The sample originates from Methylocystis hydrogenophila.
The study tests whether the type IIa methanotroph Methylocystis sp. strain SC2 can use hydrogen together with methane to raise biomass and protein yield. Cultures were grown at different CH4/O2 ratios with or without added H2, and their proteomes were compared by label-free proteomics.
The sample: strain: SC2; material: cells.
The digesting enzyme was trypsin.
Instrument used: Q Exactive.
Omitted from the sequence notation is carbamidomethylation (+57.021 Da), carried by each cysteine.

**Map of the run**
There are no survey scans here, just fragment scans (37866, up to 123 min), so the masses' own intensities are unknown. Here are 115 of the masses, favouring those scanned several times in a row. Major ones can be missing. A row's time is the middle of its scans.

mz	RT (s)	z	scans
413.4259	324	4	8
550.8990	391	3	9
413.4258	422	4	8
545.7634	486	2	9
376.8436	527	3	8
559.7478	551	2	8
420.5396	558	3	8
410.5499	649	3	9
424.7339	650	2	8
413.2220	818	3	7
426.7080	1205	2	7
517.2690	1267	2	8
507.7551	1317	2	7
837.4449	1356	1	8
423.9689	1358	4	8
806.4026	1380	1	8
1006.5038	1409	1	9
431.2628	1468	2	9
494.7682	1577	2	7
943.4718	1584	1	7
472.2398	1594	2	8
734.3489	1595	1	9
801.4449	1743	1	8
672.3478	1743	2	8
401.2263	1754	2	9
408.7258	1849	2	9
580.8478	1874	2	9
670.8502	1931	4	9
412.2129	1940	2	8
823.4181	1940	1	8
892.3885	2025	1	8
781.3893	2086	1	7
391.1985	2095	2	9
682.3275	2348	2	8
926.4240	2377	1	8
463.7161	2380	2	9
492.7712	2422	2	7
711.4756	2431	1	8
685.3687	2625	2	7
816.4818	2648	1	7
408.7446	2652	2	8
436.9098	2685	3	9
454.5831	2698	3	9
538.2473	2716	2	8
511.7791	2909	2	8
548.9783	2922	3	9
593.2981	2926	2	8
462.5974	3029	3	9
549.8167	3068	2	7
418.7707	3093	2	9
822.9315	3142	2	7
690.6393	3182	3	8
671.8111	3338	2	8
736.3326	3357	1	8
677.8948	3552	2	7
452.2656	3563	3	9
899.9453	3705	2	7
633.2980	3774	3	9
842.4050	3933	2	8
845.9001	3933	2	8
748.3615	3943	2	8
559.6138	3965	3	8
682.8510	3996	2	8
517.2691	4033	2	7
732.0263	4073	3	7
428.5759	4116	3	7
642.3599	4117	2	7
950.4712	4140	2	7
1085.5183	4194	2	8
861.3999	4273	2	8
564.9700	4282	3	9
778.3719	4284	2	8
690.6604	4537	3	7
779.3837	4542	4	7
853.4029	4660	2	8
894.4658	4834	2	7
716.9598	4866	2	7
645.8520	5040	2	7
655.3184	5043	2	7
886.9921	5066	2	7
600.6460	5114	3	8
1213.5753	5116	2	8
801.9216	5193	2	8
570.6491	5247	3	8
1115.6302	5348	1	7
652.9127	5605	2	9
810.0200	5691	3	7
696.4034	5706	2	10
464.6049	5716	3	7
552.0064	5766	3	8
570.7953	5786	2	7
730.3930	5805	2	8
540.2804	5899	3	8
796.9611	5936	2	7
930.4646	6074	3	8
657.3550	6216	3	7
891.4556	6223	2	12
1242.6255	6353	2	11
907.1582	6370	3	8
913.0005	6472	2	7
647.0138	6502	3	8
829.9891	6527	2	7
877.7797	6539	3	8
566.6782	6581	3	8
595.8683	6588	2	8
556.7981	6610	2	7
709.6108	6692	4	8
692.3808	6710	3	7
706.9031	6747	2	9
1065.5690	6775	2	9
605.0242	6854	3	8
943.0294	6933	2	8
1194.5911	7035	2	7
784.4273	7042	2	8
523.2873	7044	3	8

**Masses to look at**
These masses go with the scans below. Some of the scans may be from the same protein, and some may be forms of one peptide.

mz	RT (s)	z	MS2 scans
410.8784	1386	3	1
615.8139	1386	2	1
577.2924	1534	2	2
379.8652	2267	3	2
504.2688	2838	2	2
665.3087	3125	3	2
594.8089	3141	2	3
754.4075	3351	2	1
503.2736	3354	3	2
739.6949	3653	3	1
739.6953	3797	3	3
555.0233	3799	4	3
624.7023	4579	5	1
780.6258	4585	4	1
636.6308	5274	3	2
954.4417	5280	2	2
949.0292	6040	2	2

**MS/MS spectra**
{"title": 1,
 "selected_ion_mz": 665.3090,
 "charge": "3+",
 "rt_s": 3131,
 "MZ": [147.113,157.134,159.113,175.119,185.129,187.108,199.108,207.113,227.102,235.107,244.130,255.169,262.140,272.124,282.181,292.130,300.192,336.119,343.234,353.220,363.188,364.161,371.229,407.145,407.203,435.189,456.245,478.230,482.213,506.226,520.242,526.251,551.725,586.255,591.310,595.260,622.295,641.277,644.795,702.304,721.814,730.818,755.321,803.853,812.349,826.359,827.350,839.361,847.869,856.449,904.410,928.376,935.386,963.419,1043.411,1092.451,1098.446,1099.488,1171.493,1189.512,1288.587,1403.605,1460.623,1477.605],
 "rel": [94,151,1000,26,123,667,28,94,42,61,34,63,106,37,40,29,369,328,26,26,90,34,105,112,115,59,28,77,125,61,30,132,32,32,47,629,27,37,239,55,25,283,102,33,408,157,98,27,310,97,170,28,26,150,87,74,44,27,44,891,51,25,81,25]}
Ion assignments: 147.11 y1, 262.14 y2, 363.19 y3, 526.25 y4, 641.28 y5, 755.32 y6, 826.36 y7, 963.42 y8, 482.21 y8++, 1092.45 y9, 1189.51 y10, 595.26 y10++, 1288.59 y11, 644.80 y11++, 1403.61 y12, 702.30 y12++, 1460.62 y13, 730.82 y13++, 812.35 y14++, 847.87 y15++, 904.41 y16++, 187.11 b2, 300.19 b3, 371.23 b4, 591.31 b6, 244.13 y2-H2O, 1171.49 y10-H2O, 586.26 y10-H2O++, 721.81 y13-H2O++, 839.36 y15-NH3++, 282.18 b3-H2O, 353.22 b4-H2O, 159.11 a2, 343.23 a4, 157.13 LA-CO internal, 185.13 LA internal, 199.11 PE-CO internal, 207.11 AY-CO internal, 227.10 PE internal, 235.11 AY internal, 272.12 GDV internal, 292.13 AYG internal, 336.12 YGD internal, 364.16 PEH internal, 435.19 YGDV internal
Peptide: SVLAYGDVPEHANDYTDK
Confidence in the match: high, 99%
Protein: Uptake hydrogenase large subunit (EHO51_17480, A0A3G8MAN2, Methylocystis rosea)

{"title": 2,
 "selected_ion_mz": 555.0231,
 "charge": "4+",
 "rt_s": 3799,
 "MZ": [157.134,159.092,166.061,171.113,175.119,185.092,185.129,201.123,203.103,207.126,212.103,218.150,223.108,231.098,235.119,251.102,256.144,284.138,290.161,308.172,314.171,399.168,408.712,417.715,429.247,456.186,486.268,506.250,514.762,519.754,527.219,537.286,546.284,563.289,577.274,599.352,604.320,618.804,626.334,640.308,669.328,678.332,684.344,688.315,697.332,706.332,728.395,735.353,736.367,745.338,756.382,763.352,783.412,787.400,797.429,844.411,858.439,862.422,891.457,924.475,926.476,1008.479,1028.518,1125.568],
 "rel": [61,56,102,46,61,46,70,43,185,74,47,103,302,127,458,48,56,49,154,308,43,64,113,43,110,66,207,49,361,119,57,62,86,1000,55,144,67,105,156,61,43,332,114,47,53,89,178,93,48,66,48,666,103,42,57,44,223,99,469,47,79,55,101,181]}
Ion assignments: 218.15 y2, 429.25 y4, 486.27 y5, 599.35 y6, 728.40 y7, 891.46 y8, 1028.52 y9, 514.76 y9++, 1125.57 y10, 563.29 y10++, 678.33 y12++, 756.38 y14++, 171.11 b2, 308.17 b3, 706.33 b6, 763.35 b7, 862.42 b8, 201.12 y2-NH3, 506.25 y9-NH3++, 618.80 y11-H2O++, 669.33 y12-H2O++, 290.16 b3-H2O, 688.32 b6-H2O, 844.41 b8-H2O, 735.35 a7, 203.10 TE-CO internal, 207.13 HP-CO internal, 212.10 PN internal, 231.10 TE internal, 235.12 HP internal, 256.14 PW-CO internal, 284.14 PW internal, 399.17 PWD internal, 456.19 PWDG internal, 640.31 PHYEL internal, 697.33 PHYELG internal, 159.09 immonium W
Peptide: GLHPWDGVTEPHYELGPNAK
Confidence in the match: high, 99%
Protein: Uptake hydrogenase large subunit (EHO51_17480, A0A3G8MAN2, Methylocystis rosea)
Probably mixed in: LAEIFAYQR [z=2] - 175.12 y1, 185.13 b2, 314.17 b3, 684.34 y5, 797.43 y6, 926.48 y7

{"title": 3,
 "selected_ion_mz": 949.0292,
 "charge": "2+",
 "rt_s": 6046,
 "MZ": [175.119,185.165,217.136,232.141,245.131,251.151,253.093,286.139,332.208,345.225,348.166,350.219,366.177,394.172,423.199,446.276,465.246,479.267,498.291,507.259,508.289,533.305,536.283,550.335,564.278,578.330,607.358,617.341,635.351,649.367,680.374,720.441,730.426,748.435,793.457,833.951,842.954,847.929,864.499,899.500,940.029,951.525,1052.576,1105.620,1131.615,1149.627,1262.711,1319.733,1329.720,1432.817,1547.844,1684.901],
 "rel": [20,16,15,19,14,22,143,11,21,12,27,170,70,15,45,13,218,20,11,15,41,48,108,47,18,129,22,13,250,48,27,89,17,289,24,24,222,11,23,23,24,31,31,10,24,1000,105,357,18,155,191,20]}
Ion assignments: 175.12 y1, 232.14 y2, 345.23 y3, 446.28 y4, 533.31 y5, 680.37 y6, 793.46 y7, 864.50 y8, 951.53 y9, 1052.58 y10, 1149.63 y11, 1262.71 y12, 1319.73 y13, 1432.82 y14, 1547.84 y15, 1684.90 y16, 842.95 y16++, 899.50 y17++, 350.22 b3, 465.25 b4, 578.33 b5, 635.35 b6, 748.44 b7, 1131.62 y11-H2O, 833.95 y16-H2O++, 332.21 b3-H2O, 617.34 b6-H2O, 730.43 b7-H2O, 185.17 a2, 550.34 a5, 607.36 a6, 720.44 a7, 940.03 p-H2O++, 251.15 LH internal, 253.09 HD internal, 286.14 DLG internal, 366.18 LHD internal, 423.20 HDLG internal
Peptide: VLHDLGLPTSALFSTLGR
Confidence in the match: high, 99%
Protein: Uptake hydrogenase large subunit (EHO51_17480, A0A3G8MAN2, Methylocystis rosea)

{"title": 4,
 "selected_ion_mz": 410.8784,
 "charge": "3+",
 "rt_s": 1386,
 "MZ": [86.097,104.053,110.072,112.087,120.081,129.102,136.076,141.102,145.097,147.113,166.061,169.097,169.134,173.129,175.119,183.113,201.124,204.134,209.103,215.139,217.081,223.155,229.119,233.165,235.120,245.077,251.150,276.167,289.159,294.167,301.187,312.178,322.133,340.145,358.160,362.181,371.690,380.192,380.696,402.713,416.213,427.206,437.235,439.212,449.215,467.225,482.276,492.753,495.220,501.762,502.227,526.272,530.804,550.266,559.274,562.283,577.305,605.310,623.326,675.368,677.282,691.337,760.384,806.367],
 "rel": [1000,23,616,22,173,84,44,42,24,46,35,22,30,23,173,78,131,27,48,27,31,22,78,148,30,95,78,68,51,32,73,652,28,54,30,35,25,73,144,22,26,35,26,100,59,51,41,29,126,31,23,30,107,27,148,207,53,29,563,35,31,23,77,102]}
Ion assignments: 175.12 y1, 312.18 y2, 427.21 y3, 526.27 y4, 623.33 y5, 760.38 y6, 380.70 y6++, 437.24 y7++, 501.76 y8++, 559.27 y9++, 229.12 b2, 358.16 b3, 402.71 b7++, 294.17 y2-H2O, 605.31 y5-H2O, 371.69 y6-H2O++, 492.75 y8-H2O++, 550.27 y9-H2O++, 340.15 b3-H2O, 201.12 a2, 217.08 DE-CO internal, 223.16 IH-CO internal, 235.12 HP internal, 245.08 DE internal, 251.15 IH internal, 362.18 EIH-H2O internal, 380.19 EIH internal, 449.22 HPVD internal, 495.22 DEIH internal, 86.10 immonium L/I, 110.07 immonium H, 112.09 immonium R-NH3
Peptide: LDEIHPVDHR
Confidence in the match: high, 99%
Protein: Uptake hydrogenase large subunit (EHO51_17480, A0A3G8MAN2, Methylocystis rosea)

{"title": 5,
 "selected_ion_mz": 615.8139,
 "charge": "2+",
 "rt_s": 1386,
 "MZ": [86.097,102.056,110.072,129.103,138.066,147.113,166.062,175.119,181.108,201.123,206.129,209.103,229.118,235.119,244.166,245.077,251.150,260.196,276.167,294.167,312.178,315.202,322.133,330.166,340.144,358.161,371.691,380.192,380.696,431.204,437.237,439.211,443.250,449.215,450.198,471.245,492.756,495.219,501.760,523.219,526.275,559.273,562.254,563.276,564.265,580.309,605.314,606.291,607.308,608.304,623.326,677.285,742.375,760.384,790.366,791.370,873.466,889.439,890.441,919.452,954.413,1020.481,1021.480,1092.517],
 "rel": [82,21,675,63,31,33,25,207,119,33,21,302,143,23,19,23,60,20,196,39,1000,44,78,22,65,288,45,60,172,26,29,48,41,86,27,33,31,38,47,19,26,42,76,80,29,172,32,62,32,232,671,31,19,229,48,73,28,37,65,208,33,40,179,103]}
The same neutral mass as scan 4, at another charge and at about the same time. Shared peaks include scan 4's y2, y4, y5, y6, y6++, y7++, y8++ and y9++.
Ion assignments: 175.12 y1, 312.18 y2, 526.28 y4, 623.33 y5, 760.38 y6, 380.70 y6++, 873.47 y7, 437.24 y7++, 501.76 y8++, 559.27 y9++, 229.12 b2, 358.16 b3, 471.25 b4, 608.30 b5, 919.45 b8, 294.17 y2-H2O, 605.31 y5-H2O, 742.38 y6-H2O, 371.69 y6-H2O++, 492.76 y8-H2O++, 201.12 a2, 330.17 a3, 443.25 a4, 580.31 a5, 235.12 HP internal, 245.08 DE internal, 251.15 IH internal, 380.19 EIH internal, 449.22 HPVD internal, 495.22 DEIH internal, 86.10 immonium L/I, 102.06 immonium E, 110.07 immonium H
Peptide: LDEIHPVDHR
Confidence in the match: high, 99%
Protein: Uptake hydrogenase large subunit (EHO51_17480, A0A3G8MAN2, Methylocystis rosea)
Probably mixed in: HAMVIDGNDTR [z=2] - 209.10 b2, 276.17 y2, 340.14 b3, 439.21 b4, 562.25 y5, 677.29 y6, 790.37 y7, 889.44 y8, 1020.48 y9

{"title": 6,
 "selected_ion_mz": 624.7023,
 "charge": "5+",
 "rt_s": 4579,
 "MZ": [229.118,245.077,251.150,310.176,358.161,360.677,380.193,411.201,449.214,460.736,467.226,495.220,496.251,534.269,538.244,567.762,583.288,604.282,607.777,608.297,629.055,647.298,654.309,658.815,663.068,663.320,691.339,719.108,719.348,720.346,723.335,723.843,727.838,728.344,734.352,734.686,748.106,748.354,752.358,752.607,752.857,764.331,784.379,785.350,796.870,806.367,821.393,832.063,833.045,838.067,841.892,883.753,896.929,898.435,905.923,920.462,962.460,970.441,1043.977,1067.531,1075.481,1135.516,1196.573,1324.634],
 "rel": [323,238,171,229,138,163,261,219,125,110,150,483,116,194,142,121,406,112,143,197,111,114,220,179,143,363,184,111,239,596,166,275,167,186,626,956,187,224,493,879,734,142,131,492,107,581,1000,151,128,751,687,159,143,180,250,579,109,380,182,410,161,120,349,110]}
Ion assignments: 310.18 y2, 496.25 y3, 583.29 y4, 720.35 y5, 360.68 y5++, 821.39 y6, 411.20 y6++, 920.46 y7, 460.74 y7++, 1067.53 y8, 534.27 y8++, 1196.57 y9, 1324.63 y10, 896.93 y14++, 734.35 y17+++, 838.07 y20+++, 883.75 y21+++, 229.12 b2, 358.16 b3, 841.89 b14++, 898.44 b15++, 962.46 b16++, 654.31 y10-NH3++, 245.08 DE internal, 251.15 IH internal, 380.19 EIH internal, 449.21 HPVD internal, 495.22 DEIH internal, 734.69 y17+++ isotope
Peptide: LDEIHPVDHRDPEEIQEFVTHSWYK
Confidence in the match: high, 99%
Protein: Uptake hydrogenase large subunit (EHO51_17480, A0A3G8MAN2, Methylocystis rosea)

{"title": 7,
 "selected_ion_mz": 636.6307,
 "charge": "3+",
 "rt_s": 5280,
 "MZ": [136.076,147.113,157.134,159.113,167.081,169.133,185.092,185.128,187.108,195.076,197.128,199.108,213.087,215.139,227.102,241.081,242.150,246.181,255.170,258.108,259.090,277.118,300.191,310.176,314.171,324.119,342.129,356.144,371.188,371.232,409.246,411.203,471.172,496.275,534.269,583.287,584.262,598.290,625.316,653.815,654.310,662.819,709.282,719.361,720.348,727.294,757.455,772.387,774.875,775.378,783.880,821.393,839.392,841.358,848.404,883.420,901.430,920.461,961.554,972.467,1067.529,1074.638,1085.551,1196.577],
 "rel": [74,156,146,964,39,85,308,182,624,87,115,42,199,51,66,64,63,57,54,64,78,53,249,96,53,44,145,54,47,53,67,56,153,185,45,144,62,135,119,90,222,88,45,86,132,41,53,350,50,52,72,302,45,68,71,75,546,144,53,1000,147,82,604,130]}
Relative to scan 6, the neutral mass is about 1211.60 Da lighter. Recurring here: scan 6's y4, y5, y6, y6++, y7, y8, y8++ and y9.
Ion assignments: 147.11 y1, 310.18 y2, 583.29 y4, 720.35 y5, 821.39 y6, 411.20 y6++, 920.46 y7, 1067.53 y8, 534.27 y8++, 1196.58 y9, 662.82 y10++, 719.36 y11++, 783.88 y12++, 848.40 y13++, 598.29 y14+++, 213.09 b2, 342.13 b3, 471.17 b4, 841.36 b7, 653.82 y10-H2O++, 774.88 y12-H2O++, 839.39 y13-H2O++, 195.08 b2-H2O, 324.12 b3-H2O, 185.09 a2, 356.14 PEE internal, 136.08 immonium Y, 775.38 y12-H2O++ isotope
Peptide: DPEEIQEFVTHSWYK
Confidence in the match: high, 99%
Protein: Uptake hydrogenase large subunit (EHO51_17480, A0A3G8MAN2, Methylocystis rosea)
Probably mixed in: SVIAEFESYVK [z=2] - 187.11 b2, 246.18 y2, 300.19 b3, 409.25 y3, 496.28 y4, 625.32 y5, 772.39 y6, 901.43 y7, 972.47 y8, 1085.55 y9

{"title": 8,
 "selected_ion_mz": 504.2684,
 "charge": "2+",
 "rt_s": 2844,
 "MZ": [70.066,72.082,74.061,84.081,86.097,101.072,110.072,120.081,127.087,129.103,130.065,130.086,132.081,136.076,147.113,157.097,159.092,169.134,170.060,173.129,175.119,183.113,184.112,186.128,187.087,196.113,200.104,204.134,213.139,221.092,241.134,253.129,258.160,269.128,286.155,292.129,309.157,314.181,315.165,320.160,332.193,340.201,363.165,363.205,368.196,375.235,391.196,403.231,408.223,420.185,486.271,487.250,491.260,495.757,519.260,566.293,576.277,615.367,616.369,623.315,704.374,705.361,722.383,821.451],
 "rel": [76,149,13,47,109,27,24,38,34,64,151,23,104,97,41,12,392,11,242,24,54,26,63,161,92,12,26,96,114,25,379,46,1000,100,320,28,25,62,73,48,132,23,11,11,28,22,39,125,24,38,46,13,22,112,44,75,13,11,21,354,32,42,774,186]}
Ion assignments: 147.11 y1, 204.13 y2, 332.19 y3, 403.23 y4, 566.29 y5, 623.32 y6, 722.38 y7, 821.45 y8, 286.16 b2, 129.10 y1-H2O, 130.09 y1-NH3, 314.18 y3-H2O, 315.17 y3-NH3, 705.36 y7-NH3, 258.16 a2, 495.76 p-NH3++, 157.10 VG internal, 200.10 AQ internal, 221.09 GY internal, 292.13 GYA internal, 320.16 VGY internal, 363.17 YAQ internal, 391.20 VGYA internal, 420.19 GYAQ internal, 72.08 immonium V, 84.08 immonium K-NH3, 101.07 immonium Q, 136.08 immonium Y, 159.09 immonium W
Peptide: WVVGYAQGK
Confidence in the match: high, 99%
Protein: Uptake hydrogenase large subunit (EHO51_17480, A0A3G8MAN2, Methylocystis rosea)

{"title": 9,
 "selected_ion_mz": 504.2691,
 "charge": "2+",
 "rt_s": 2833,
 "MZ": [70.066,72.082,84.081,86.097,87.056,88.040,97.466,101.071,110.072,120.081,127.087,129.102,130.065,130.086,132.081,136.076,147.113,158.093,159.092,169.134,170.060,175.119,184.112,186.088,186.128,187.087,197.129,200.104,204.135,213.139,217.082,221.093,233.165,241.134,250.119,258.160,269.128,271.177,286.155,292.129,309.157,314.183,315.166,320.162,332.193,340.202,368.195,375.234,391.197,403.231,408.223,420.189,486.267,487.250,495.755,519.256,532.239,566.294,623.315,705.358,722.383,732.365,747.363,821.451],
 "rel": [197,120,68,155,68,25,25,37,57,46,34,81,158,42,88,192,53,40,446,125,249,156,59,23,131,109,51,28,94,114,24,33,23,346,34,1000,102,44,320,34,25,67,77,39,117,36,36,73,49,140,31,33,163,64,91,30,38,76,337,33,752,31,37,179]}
Same precursor as scan 8 and at about the same time. Shared peaks include that scan's y1, y2, y3, y4, y5, y6, y7 and y8.
Ion assignments: 147.11 y1, 204.14 y2, 332.19 y3, 403.23 y4, 566.29 y5, 623.32 y6, 722.38 y7, 821.45 y8, 286.16 b2, 129.10 y1-H2O, 130.09 y1-NH3, 314.18 y3-H2O, 315.17 y3-NH3, 705.36 y7-NH3, 258.16 a2, 495.76 p-NH3++, 158.09 QG-CO internal, 186.09 QG internal, 200.10 AQ internal, 221.09 GY internal, 292.13 GYA internal, 320.16 VGY internal, 391.20 VGYA internal, 420.19 GYAQ internal, 72.08 immonium V, 84.08 immonium K-NH3, 101.07 immonium Q, 136.08 immonium Y, 159.09 immonium W
Peptide: WVVGYAQGK
Confidence in the match: high, 99%
Protein: Uptake hydrogenase large subunit (EHO51_17480, A0A3G8MAN2, Methylocystis rosea)

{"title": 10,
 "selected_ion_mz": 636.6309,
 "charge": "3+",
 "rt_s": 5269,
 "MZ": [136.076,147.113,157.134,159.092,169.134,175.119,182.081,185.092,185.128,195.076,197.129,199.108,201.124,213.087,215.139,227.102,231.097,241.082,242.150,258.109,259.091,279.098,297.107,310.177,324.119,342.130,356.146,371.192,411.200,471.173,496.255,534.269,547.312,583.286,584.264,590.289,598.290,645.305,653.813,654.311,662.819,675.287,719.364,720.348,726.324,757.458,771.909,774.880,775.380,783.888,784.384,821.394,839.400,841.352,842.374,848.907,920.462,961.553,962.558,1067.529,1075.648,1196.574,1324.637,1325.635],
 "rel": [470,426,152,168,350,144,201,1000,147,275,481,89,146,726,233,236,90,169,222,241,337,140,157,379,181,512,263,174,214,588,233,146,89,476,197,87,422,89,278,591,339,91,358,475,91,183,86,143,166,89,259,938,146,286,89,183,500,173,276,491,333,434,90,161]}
Same precursor as scan 7 and at about the same time. Recurring here: that scan's y7, y8, y8++, y9, y10++, y11++, y12++ and y14+++.
Ion assignments: 147.11 y1, 310.18 y2, 496.26 y3, 583.29 y4, 720.35 y5, 821.39 y6, 411.20 y6++, 920.46 y7, 1067.53 y8, 534.27 y8++, 1196.57 y9, 1324.64 y10, 662.82 y10++, 719.36 y11++, 783.89 y12++, 598.29 y14+++, 213.09 b2, 342.13 b3, 471.17 b4, 584.26 b5, 841.35 b7, 653.81 y10-H2O++, 774.88 y12-H2O++, 775.38 y12-NH3++, 839.40 y13-H2O++, 195.08 b2-H2O, 324.12 b3-H2O, 185.09 a2, 199.11 PE-CO internal, 201.12 VT internal, 227.10 PE internal, 231.10 EE-CO internal, 241.08 EE-H2O internal, 242.15 IQ internal, 258.11 QE internal, 259.09 EE internal, 356.15 PEE internal, 371.19 EIQ internal, 136.08 immonium Y, 159.09 immonium W
Peptide: DPEEIQEFVTHSWYK
Confidence in the match: high, 99%
Protein: Uptake hydrogenase large subunit (EHO51_17480, A0A3G8MAN2, Methylocystis rosea)

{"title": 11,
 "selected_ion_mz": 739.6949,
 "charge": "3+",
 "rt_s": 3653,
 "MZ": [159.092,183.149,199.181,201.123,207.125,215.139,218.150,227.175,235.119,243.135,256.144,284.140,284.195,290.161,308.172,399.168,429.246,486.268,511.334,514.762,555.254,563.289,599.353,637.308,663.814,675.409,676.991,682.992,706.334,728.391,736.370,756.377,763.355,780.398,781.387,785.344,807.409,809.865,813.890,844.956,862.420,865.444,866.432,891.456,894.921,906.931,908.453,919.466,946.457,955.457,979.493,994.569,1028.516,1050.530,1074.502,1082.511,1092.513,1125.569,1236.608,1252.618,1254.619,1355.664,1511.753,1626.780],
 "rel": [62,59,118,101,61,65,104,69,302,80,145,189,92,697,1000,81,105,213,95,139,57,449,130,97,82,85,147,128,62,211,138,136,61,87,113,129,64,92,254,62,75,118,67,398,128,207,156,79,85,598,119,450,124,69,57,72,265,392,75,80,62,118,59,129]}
The same neutral mass as scan 2, in a different charge state, but 2 min earlier. Shared peaks include that scan's y6, y7, y8, y9, y9++, y10, y10++ and y14++.
Ion assignments: 218.15 y2, 429.25 y4, 486.27 y5, 599.35 y6, 728.39 y7, 891.46 y8, 1028.52 y9, 514.76 y9++, 1125.57 y10, 563.29 y10++, 1254.62 y11, 1355.66 y12, 1511.75 y14, 756.38 y14++, 1626.78 y15, 813.89 y15++, 906.93 y16++, 955.46 y17++, 637.31 y17+++, 682.99 y18+++, 308.17 b3, 706.33 b6, 763.36 b7, 862.42 b8, 1092.51 b10, 663.81 b12++, 809.87 b14++, 894.92 b16++, 201.12 y2-NH3, 1236.61 y11-H2O, 946.46 y17-H2O++, 290.16 b3-H2O, 1074.50 b10-H2O, 207.13 HP-CO internal, 215.14 EL-CO internal, 235.12 HP internal, 243.14 EL internal, 256.14 PW-CO internal, 284.14 PW internal, 399.17 PWD internal, 555.25 PWDGV internal, 159.09 immonium W
Peptide: GLHPWDGVTEPHYELGPNAK
Confidence in the match: high, 99%
Protein: Uptake hydrogenase large subunit (EHO51_17480, A0A3G8MAN2, Methylocystis rosea)

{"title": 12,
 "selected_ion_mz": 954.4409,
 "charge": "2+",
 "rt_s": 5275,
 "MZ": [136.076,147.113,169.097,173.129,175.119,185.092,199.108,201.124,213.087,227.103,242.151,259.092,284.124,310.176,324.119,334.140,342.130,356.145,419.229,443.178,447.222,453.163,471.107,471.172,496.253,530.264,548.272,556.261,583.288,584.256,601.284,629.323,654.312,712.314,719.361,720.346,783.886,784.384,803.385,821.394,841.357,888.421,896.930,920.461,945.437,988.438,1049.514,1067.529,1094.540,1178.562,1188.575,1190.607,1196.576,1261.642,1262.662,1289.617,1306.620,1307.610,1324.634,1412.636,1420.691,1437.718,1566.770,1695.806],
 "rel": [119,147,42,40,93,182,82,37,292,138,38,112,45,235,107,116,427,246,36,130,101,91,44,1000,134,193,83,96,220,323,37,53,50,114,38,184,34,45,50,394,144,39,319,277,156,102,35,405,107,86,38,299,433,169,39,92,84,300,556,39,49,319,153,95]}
The same neutral mass as scan 7, in a different charge state and at about the same time. Shared peaks include scan 7's y4, y5, y6, y7, y8, y9, y11++ and y12++.
Ion assignments: 147.11 y1, 310.18 y2, 496.25 y3, 583.29 y4, 720.35 y5, 821.39 y6, 920.46 y7, 1067.53 y8, 1196.58 y9, 1324.63 y10, 1437.72 y11, 719.36 y11++, 1566.77 y12, 783.89 y12++, 1695.81 y13, 896.93 y14++, 213.09 b2, 342.13 b3, 471.17 b4, 584.26 b5, 712.31 b6, 841.36 b7, 1412.64 b12, 803.39 y6-H2O, 1049.51 y8-H2O, 1178.56 y9-H2O, 1306.62 y10-H2O, 1420.69 y11-NH3, 888.42 y14-NH3++, 324.12 b3-H2O, 453.16 b4-H2O, 185.09 a2, 443.18 a4, 556.26 a5, 945.44 p-H2O++, 173.13 VT-CO internal, 199.11 PE-CO internal, 201.12 VT internal, 227.10 PE internal, 242.15 IQ internal, 259.09 EE internal, 356.15 PEE internal, 136.08 immonium Y, 784.38 y12++ isotope
Peptide: DPEEIQEFVTHSWYK
Confidence in the match: high, 99%
Protein: Uptake hydrogenase large subunit (EHO51_17480, A0A3G8MAN2, Methylocystis rosea)

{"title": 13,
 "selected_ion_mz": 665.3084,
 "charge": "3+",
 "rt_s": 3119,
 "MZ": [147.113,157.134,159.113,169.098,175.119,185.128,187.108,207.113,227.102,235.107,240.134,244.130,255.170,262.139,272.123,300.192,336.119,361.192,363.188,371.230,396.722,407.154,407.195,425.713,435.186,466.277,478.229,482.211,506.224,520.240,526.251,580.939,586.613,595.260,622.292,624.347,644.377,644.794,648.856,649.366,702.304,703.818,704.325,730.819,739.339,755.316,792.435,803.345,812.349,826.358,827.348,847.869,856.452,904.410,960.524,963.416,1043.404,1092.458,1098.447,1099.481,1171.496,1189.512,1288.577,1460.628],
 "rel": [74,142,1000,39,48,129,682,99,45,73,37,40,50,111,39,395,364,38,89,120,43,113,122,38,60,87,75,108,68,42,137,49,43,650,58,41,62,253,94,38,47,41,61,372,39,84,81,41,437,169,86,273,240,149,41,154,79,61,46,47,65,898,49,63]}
Same precursor as scan 1 and at about the same time. The peaks in common include scan 1's y11, y11++, y12++, y13, y13++, y14++, y15++ and y16++.
Ion assignments: 147.11 y1, 262.14 y2, 363.19 y3, 526.25 y4, 755.32 y6, 826.36 y7, 963.42 y8, 482.21 y8++, 1092.46 y9, 1189.51 y10, 595.26 y10++, 1288.58 y11, 644.79 y11++, 702.30 y12++, 1460.63 y13, 730.82 y13++, 812.35 y14++, 847.87 y15++, 904.41 y16++, 187.11 b2, 300.19 b3, 371.23 b4, 244.13 y2-H2O, 1171.50 y10-H2O, 803.35 y14-H2O++, 169.10 b2-H2O, 159.11 a2, 157.13 LA-CO internal, 185.13 LA internal, 207.11 AY-CO internal, 227.10 PE internal, 235.11 AY internal, 272.12 GDV internal, 336.12 YGD internal, 407.15 AYGD internal, 435.19 YGDV internal
Peptide: SVLAYGDVPEHANDYTDK
Confidence in the match: high, 99%
Protein: Uptake hydrogenase large subunit (EHO51_17480, A0A3G8MAN2, Methylocystis rosea)

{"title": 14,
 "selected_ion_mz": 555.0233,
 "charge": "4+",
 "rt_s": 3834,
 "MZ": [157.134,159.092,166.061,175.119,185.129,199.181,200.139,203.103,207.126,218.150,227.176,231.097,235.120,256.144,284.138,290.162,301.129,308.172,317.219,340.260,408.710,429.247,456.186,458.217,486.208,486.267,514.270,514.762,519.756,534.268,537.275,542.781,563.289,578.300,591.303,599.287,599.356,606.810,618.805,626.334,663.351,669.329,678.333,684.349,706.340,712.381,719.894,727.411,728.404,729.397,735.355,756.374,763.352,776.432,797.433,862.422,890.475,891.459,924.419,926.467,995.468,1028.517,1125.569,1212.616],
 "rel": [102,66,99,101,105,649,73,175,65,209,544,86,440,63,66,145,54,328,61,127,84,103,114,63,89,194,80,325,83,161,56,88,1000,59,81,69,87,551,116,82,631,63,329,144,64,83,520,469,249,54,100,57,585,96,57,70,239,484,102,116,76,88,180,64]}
Same precursor as scan 2. Shared peaks include that scan's y6, y8, y9, y9++, y10, y10++, y12++ and y14++.
Ion assignments: 218.15 y2, 429.25 y4, 486.27 y5, 599.36 y6, 891.46 y8, 1028.52 y9, 514.76 y9++, 1125.57 y10, 563.29 y10++, 678.33 y12++, 756.37 y14++, 308.17 b3, 591.30 b5, 763.35 b7, 862.42 b8, 200.14 y2-H2O, 618.81 y11-H2O++, 669.33 y12-H2O++, 290.16 b3-H2O, 735.36 a7, 203.10 TE-CO internal, 207.13 HP-CO internal, 231.10 TE internal, 235.12 HP internal, 256.14 PW-CO internal, 284.14 PW internal, 301.13 HY internal, 456.19 PWDG internal, 159.09 immonium W
Peptide: GLHPWDGVTEPHYELGPNAK
Confidence in the match: high, 99%
Protein: Uptake hydrogenase large subunit (EHO51_17480, A0A3G8MAN2, Methylocystis rosea)

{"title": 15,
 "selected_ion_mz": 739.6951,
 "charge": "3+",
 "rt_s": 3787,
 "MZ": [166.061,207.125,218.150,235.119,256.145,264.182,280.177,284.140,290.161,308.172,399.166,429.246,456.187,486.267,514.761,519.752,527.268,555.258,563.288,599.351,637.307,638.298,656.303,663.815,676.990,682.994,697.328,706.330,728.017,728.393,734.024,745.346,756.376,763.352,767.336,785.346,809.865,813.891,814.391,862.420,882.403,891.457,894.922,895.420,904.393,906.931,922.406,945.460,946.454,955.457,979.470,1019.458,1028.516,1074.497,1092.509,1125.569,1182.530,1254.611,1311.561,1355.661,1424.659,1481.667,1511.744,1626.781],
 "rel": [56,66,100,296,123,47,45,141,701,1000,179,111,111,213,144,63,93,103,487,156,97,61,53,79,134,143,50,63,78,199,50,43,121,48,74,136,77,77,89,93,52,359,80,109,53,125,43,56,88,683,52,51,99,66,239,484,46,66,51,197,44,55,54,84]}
The same neutral mass as scan 2, at another charge and at about the same time. Recurring here: that scan's y6, y7, y8, y9, y9++, y10, y10++ and y14++.
Ion assignments: 218.15 y2, 429.25 y4, 486.27 y5, 599.35 y6, 728.39 y7, 891.46 y8, 1028.52 y9, 514.76 y9++, 1125.57 y10, 563.29 y10++, 1254.61 y11, 1355.66 y12, 1511.74 y14, 756.38 y14++, 1626.78 y15, 813.89 y15++, 906.93 y16++, 955.46 y17++, 637.31 y17+++, 682.99 y18+++, 308.17 b3, 706.33 b6, 763.35 b7, 862.42 b8, 1092.51 b10, 663.82 b12++, 745.35 b13++, 809.87 b14++, 894.92 b16++, 946.45 y17-H2O++, 290.16 b3-H2O, 945.46 b9-H2O, 1074.50 b10-H2O, 280.18 a3, 734.02 p-NH3+++, 207.13 HP-CO internal, 235.12 HP internal, 256.15 PW-CO internal, 284.14 PW internal, 399.17 PWD internal, 456.19 PWDG internal, 555.26 PWDGV internal, 656.30 PWDGVT internal, 697.33 PHYELG internal, 814.39 y15++ isotope, 895.42 b16++ isotope
Peptide: GLHPWDGVTEPHYELGPNAK
Confidence in the match: high, 99%
Protein: Uptake hydrogenase large subunit (EHO51_17480, A0A3G8MAN2, Methylocystis rosea)

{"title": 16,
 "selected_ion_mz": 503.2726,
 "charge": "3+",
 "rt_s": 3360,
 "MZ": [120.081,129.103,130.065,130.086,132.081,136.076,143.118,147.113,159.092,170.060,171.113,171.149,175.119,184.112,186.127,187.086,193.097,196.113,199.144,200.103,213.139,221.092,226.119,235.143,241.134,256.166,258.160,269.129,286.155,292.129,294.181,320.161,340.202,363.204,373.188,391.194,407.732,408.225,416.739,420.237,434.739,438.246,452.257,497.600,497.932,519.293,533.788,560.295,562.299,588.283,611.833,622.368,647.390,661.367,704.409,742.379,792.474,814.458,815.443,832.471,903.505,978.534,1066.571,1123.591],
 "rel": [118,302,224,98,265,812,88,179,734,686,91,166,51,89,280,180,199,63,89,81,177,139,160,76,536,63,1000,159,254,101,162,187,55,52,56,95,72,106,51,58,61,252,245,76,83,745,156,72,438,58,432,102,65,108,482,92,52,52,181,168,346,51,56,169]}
Compared with scan 9, the neutral mass is about 500.27 Da heavier. Shared peaks include scan 9's b2 and y1. Moved by the same mass: that scan's y2 to 704.41 (y6 here), y3 to 832.47 (y7 here), y4 to 903.51 (y8 here), y5 to 1066.57 (y9 here), y6 to 1123.59 (y10 here).
Ion assignments: 147.11 y1, 294.18 y2, 519.29 y4, 647.39 y5, 704.41 y6, 832.47 y7, 416.74 y7++, 903.51 y8, 452.26 y8++, 1066.57 y9, 533.79 y9++, 1123.59 y10, 562.30 y10++, 611.83 y11++, 661.37 y12++, 286.16 b2, 129.10 y1-H2O, 130.09 y1-NH3, 815.44 y7-NH3, 408.23 y7-NH3++, 258.16 a2, 497.60 p-NH3+++, 171.15 VV-CO internal, 193.10 GY-CO internal, 199.14 VV internal, 200.10 AQ internal, 221.09 GY internal, 226.12 PQ internal, 256.17 VVG internal, 292.13 GYA internal, 320.16 VGY internal, 373.19 PQF internal, 120.08 immonium F, 136.08 immonium Y, 159.09 immonium W, 497.93 p-NH3+++ isotope
Peptide: WVVGYAQGKPQFK
Confidence in the match: high, 99%
Protein: Uptake hydrogenase large subunit (EHO51_17480, A0A3G8MAN2, Methylocystis rosea)

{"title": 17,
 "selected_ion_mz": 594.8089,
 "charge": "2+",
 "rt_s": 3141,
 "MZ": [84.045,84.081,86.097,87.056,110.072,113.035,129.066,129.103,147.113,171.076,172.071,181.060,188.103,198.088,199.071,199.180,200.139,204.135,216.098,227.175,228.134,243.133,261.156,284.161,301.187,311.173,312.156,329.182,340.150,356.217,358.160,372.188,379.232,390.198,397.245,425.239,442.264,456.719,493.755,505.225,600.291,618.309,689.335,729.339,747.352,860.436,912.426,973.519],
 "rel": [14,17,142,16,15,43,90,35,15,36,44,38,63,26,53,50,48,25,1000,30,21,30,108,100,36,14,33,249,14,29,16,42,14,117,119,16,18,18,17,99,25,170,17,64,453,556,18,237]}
Ion assignments: 147.11 y1, 204.14 y2, 261.16 y3, 390.20 y4, 505.23 y5, 618.31 y6, 747.35 y7, 860.44 y8, 973.52 y9, 216.10 b2, 329.18 b3, 442.26 b4, 129.10 y1-H2O, 372.19 y4-H2O, 729.34 y7-H2O, 198.09 b2-H2O, 199.07 b2-NH3, 311.17 b3-H2O, 312.16 b3-NH3, 425.24 b4-NH3, 188.10 a2, 301.19 a3, 199.18 II-CO internal, 200.14 NI-CO internal, 227.18 II internal, 228.13 NI internal, 243.13 IE internal, 340.15 ELD-H2O internal, 356.22 IIE internal, 358.16 ELD internal, 84.05 immonium E-H2O, 84.08 immonium K-NH3, 86.10 immonium L/I, 87.06 immonium N
Peptide: TNIIELDEGGK
Confidence in the match: high, 99%
Protein: Uptake hydrogenase large subunit (EHO51_17480, A0A3G8MAN2, Methylocystis rosea)

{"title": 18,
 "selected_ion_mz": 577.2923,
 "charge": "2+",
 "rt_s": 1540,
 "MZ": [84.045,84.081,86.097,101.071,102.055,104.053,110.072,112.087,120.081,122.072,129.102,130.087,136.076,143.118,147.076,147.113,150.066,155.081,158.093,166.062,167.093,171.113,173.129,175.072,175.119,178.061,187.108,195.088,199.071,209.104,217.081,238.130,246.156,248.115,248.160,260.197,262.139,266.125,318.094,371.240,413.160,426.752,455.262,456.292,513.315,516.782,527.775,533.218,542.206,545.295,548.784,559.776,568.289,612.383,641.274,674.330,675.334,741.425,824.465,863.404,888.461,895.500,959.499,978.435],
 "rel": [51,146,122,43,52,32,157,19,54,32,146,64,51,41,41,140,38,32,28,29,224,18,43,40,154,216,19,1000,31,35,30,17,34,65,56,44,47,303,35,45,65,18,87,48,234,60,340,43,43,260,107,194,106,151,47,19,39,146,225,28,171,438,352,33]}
Ion assignments: 175.12 y1, 246.16 y2, 456.29 y4, 513.32 y5, 612.38 y6, 741.43 y7, 888.46 y8, 959.50 y9, 548.78 y10++, 195.09 b2, 266.13 b3, 413.16 b4, 542.21 b5, 641.27 b6, 158.09 y1-NH3, 824.47 y8-CH4SO, 895.50 y9-CH4SO, 516.78 y10-CH4SO++, 248.12 b3-H2O, 167.09 a2, 238.13 a3, 545.30 p-CH4SO++, 568.29 p-H2O++, 155.08 GP internal, 209.10 HA internal, 84.05 immonium E-H2O, 86.10 immonium L/I, 102.06 immonium E, 104.05 immonium M, 110.07 immonium H, 112.09 immonium R-NH3
Peptide: GHAM(ox)EVGPLAR
Confidence in the match: high, 99%
Protein: Uptake hydrogenase large subunit (EHO51_17480, A0A3G8MAN2, Methylocystis rosea)

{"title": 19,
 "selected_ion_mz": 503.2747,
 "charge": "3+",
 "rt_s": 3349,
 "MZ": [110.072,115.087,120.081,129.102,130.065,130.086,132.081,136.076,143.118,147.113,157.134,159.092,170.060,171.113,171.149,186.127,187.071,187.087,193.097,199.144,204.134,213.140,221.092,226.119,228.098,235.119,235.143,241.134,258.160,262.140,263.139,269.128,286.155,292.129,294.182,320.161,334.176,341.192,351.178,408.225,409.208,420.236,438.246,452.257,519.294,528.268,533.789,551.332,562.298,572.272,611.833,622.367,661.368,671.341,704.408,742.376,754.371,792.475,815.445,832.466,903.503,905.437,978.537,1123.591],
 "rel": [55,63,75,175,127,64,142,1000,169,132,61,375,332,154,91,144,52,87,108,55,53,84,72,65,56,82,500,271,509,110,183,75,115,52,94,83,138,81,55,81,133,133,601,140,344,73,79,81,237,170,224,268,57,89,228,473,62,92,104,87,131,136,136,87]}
The same precursor as scan 16 and at about the same time. Recurring here: that scan's y7, y8, y8++, y9++, y10, y10++, y11++ and y12++.
Ion assignments: 147.11 y1, 294.18 y2, 519.29 y4, 704.41 y6, 832.47 y7, 903.50 y8, 452.26 y8++, 533.79 y9++, 1123.59 y10, 562.30 y10++, 611.83 y11++, 661.37 y12++, 286.16 b2, 129.10 y1-H2O, 130.09 y1-NH3, 815.45 y7-NH3, 408.23 y7-NH3++, 258.16 a2, 171.15 VV-CO internal, 193.10 GY-CO internal, 199.14 VV internal, 221.09 GY internal, 226.12 PQ internal, 292.13 GYA internal, 320.16 VGY internal, 120.08 immonium F, 136.08 immonium Y, 159.09 immonium W
Peptide: WVVGYAQGKPQFK
Confidence in the match: high, 99%
Protein: Uptake hydrogenase large subunit (EHO51_17480, A0A3G8MAN2, Methylocystis rosea)
Probably mixed in: VYAVYFDK [z=2] - 262.14 y2, 263.14 b2, 334.18 b3, 409.21 y3, 572.27 y4, 671.34 y5, 742.38 y6, 905.44 y7

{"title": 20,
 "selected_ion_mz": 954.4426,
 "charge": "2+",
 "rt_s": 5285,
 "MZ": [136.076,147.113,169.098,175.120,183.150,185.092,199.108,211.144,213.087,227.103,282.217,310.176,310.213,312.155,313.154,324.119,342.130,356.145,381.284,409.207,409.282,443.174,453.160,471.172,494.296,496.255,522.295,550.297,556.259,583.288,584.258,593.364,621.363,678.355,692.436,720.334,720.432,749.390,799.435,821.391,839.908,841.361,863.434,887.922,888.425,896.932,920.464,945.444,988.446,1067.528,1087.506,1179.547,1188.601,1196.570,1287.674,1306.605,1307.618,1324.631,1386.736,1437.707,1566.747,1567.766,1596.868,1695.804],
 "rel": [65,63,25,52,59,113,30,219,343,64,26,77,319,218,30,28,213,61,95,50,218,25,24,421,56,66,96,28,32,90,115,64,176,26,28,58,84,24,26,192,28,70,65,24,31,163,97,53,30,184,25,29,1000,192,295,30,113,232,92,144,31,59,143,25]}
The same neutral mass as scan 10, at another charge and at about the same time. Shared peaks include scan 10's y2, y3, y4, y6, y7, y8, y9 and y10.
Ion assignments: 147.11 y1, 310.18 y2, 496.26 y3, 583.29 y4, 821.39 y6, 920.46 y7, 1067.53 y8, 1196.57 y9, 1324.63 y10, 1437.71 y11, 1566.75 y12, 1695.80 y13, 896.93 y14++, 213.09 b2, 342.13 b3, 471.17 b4, 584.26 b5, 841.36 b7, 1179.55 y9-NH3, 1307.62 y10-NH3, 887.92 y14-H2O++, 888.43 y14-NH3++, 324.12 b3-H2O, 453.16 b4-H2O, 185.09 a2, 443.17 a4, 556.26 a5, 945.44 p-H2O++, 199.11 PE-CO internal, 227.10 PE internal, 356.15 PEE internal, 136.08 immonium Y
Peptide: DPEEIQEFVTHSWYK
Confidence in the match: high, 99%
Protein: Uptake hydrogenase large subunit (EHO51_17480, A0A3G8MAN2, Methylocystis rosea)

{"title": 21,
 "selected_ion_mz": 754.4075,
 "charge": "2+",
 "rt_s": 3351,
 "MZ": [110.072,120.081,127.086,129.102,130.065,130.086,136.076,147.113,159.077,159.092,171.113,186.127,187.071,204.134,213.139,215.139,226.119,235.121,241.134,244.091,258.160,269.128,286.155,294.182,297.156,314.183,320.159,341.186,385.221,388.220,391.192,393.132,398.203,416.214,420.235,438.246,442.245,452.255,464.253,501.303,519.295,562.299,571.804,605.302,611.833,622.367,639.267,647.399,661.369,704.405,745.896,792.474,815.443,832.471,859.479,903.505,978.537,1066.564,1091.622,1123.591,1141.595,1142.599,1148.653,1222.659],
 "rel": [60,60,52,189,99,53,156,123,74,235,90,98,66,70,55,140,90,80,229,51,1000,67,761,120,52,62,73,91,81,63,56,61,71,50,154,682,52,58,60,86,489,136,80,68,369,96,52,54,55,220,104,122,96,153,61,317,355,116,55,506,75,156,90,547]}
The same neutral mass as scan 19, at another charge and at about the same time. The peaks in common include that scan's y6, y7, y8, y8++, y10, y10++, y11++ and y12++.
Ion assignments: 147.11 y1, 294.18 y2, 519.30 y4, 704.41 y6, 832.47 y7, 903.51 y8, 452.26 y8++, 1066.56 y9, 1123.59 y10, 562.30 y10++, 1222.66 y11, 611.83 y11++, 661.37 y12++, 286.16 b2, 385.22 b3, 442.25 b4, 605.30 b5, 129.10 y1-H2O, 130.09 y1-NH3, 815.44 y7-NH3, 258.16 a2, 745.90 p-NH3++, 226.12 PQ internal, 314.18 QGK internal, 320.16 VGY internal, 120.08 immonium F, 136.08 immonium Y, 159.09 immonium W
Peptide: WVVGYAQGKPQFK
Confidence in the match: high, 99%
Protein: Uptake hydrogenase large subunit (EHO51_17480, A0A3G8MAN2, Methylocystis rosea)

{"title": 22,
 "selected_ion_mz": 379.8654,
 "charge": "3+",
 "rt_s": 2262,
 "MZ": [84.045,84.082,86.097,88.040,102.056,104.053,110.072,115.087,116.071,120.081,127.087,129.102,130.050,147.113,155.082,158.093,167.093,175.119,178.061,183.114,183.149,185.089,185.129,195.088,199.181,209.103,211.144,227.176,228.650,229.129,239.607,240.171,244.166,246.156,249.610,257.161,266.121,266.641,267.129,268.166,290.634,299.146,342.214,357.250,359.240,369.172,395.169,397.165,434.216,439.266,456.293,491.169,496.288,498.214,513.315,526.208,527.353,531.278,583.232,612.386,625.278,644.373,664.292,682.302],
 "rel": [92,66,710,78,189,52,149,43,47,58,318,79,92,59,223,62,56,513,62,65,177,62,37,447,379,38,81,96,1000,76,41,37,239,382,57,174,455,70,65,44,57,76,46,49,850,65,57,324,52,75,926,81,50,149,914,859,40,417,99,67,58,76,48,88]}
Against scan 18, this peptide measures about 16.00 Da lighter. Recurring here: that scan's b2, y1, y2, y4, y5 and y6. Moved by the same mass: that scan's b4 to 397.17, b5 to 526.21, b6 to 625.28.
Ion assignments: 175.12 y1, 246.16 y2, 359.24 y3, 456.29 y4, 228.65 y4++, 513.32 y5, 257.16 y5++, 612.39 y6, 195.09 b2, 397.17 b4, 526.21 b5, 625.28 b6, 682.30 b7, 158.09 y1-NH3, 229.13 y2-NH3, 342.21 y3-NH3, 439.27 y4-NH3, 496.29 y5-NH3, 664.29 b7-H2O, 167.09 a2, 369.17 a4, 498.21 a5, 127.09 GP-CO internal, 155.08 GP internal, 183.15 PL-CO internal, 185.13 LA internal, 209.10 HA internal, 211.14 PL internal, 268.17 GPL internal, 84.05 immonium E-H2O, 86.10 immonium L/I, 102.06 immonium E, 104.05 immonium M, 110.07 immonium H
Peptide: GHAMEVGPLAR
Confidence in the match: high, 99%
Protein: Uptake hydrogenase large subunit (EHO51_17480, A0A3G8MAN2, Methylocystis rosea)

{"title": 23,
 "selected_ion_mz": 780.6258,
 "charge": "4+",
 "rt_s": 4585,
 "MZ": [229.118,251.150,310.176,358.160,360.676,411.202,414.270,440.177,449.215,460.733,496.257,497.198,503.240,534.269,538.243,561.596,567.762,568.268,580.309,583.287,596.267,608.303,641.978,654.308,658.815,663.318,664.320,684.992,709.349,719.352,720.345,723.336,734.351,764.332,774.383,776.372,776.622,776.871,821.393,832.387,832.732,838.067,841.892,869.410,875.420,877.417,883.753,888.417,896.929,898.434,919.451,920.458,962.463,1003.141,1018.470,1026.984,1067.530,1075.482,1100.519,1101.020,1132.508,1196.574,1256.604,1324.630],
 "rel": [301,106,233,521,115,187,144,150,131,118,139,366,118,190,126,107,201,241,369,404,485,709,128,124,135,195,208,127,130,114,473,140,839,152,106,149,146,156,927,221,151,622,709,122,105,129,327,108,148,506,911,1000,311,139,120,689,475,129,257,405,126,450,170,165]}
The same neutral mass as scan 6, in a different charge state and at about the same time. Recurring here: scan 6's y8, y8++, y9, y10, y14++, y17+++, y20+++ and y21+++.
Ion assignments: 310.18 y2, 496.26 y3, 583.29 y4, 720.35 y5, 360.68 y5++, 821.39 y6, 411.20 y6++, 920.46 y7, 460.73 y7++, 1067.53 y8, 534.27 y8++, 1196.57 y9, 1324.63 y10, 896.93 y14++, 1101.02 y17++, 734.35 y17+++, 1256.60 y20++, 838.07 y20+++, 883.75 y21+++, 229.12 b2, 358.16 b3, 608.30 b5, 919.45 b8, 664.32 b11++, 841.89 b14++, 561.60 b14+++, 898.43 b15++, 962.46 b16++, 641.98 b16+++, 1026.98 b17++, 684.99 b17+++, 1100.52 b18++, 875.42 b22+++, 654.31 y10-NH3++, 888.42 y14-NH3++, 1018.47 b17-NH3++, 580.31 a5, 776.37 p-NH3++++, 251.15 IH internal, 449.22 HPVD internal, 776.62 p-NH3++++ isotope, 776.87 p-NH3++++ 2nd isotope
Peptide: LDEIHPVDHRDPEEIQEFVTHSWYK
Confidence in the match: high, 99%
Protein: Uptake hydrogenase large subunit (EHO51_17480, A0A3G8MAN2, Methylocystis rosea)

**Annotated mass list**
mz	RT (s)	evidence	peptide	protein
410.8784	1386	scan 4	LDEIHPVDHR	Uptake hydrogenase large subunit (A0A3G8MAN2)
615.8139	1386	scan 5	LDEIHPVDHR	Uptake hydrogenase large subunit (A0A3G8MAN2)
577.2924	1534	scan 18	GHAM(ox)EVGPLAR	Uptake hydrogenase large subunit (A0A3G8MAN2)
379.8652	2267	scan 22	GHAMEVGPLAR	Uptake hydrogenase large subunit (A0A3G8MAN2)
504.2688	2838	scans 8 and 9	WVVGYAQGK	Uptake hydrogenase large subunit (A0A3G8MAN2)
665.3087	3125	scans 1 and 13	SVLAYGDVPEHANDYTDK	Uptake hydrogenase large subunit (A0A3G8MAN2)
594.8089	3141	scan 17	TNIIELDEGGK	Uptake hydrogenase large subunit (A0A3G8MAN2)
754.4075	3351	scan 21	WVVGYAQGKPQFK	Uptake hydrogenase large subunit (A0A3G8MAN2)
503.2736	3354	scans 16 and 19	WVVGYAQGKPQFK	Uptake hydrogenase large subunit (A0A3G8MAN2)
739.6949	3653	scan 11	GLHPWDGVTEPHYELGPNAK	Uptake hydrogenase large subunit (A0A3G8MAN2)
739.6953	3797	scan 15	GLHPWDGVTEPHYELGPNAK	Uptake hydrogenase large subunit (A0A3G8MAN2)
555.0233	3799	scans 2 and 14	GLHPWDGVTEPHYELGPNAK	Uptake hydrogenase large subunit (A0A3G8MAN2)
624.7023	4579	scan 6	LDEIHPVDHRDPEEIQEFVTHSWYK	Uptake hydrogenase large subunit (A0A3G8MAN2)
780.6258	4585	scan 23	LDEIHPVDHRDPEEIQEFVTHSWYK	Uptake hydrogenase large subunit (A0A3G8MAN2)
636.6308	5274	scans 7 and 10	DPEEIQEFVTHSWYK	Uptake hydrogenase large subunit (A0A3G8MAN2)
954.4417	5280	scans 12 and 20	DPEEIQEFVTHSWYK	Uptake hydrogenase large subunit (A0A3G8MAN2)
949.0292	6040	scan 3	VLHDLGLPTSALFSTLGR	Uptake hydrogenase large subunit (A0A3G8MAN2)

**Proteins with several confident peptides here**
- Scans 1, 2, 3, 4, 5, 6, 7, 8, 9, 10, 11, 12, 13, 14, 15, 16, 17, 18, 19, 20, 21, 22 and 23: 10 peptides of Uptake hydrogenase large subunit (EHO51_17480, A0A3G8MAN2, Methylocystis rosea). These scans cover residues 325-342, 356-380, 387-406, 410-420, 431-454 and 460-477 of its 623 residues.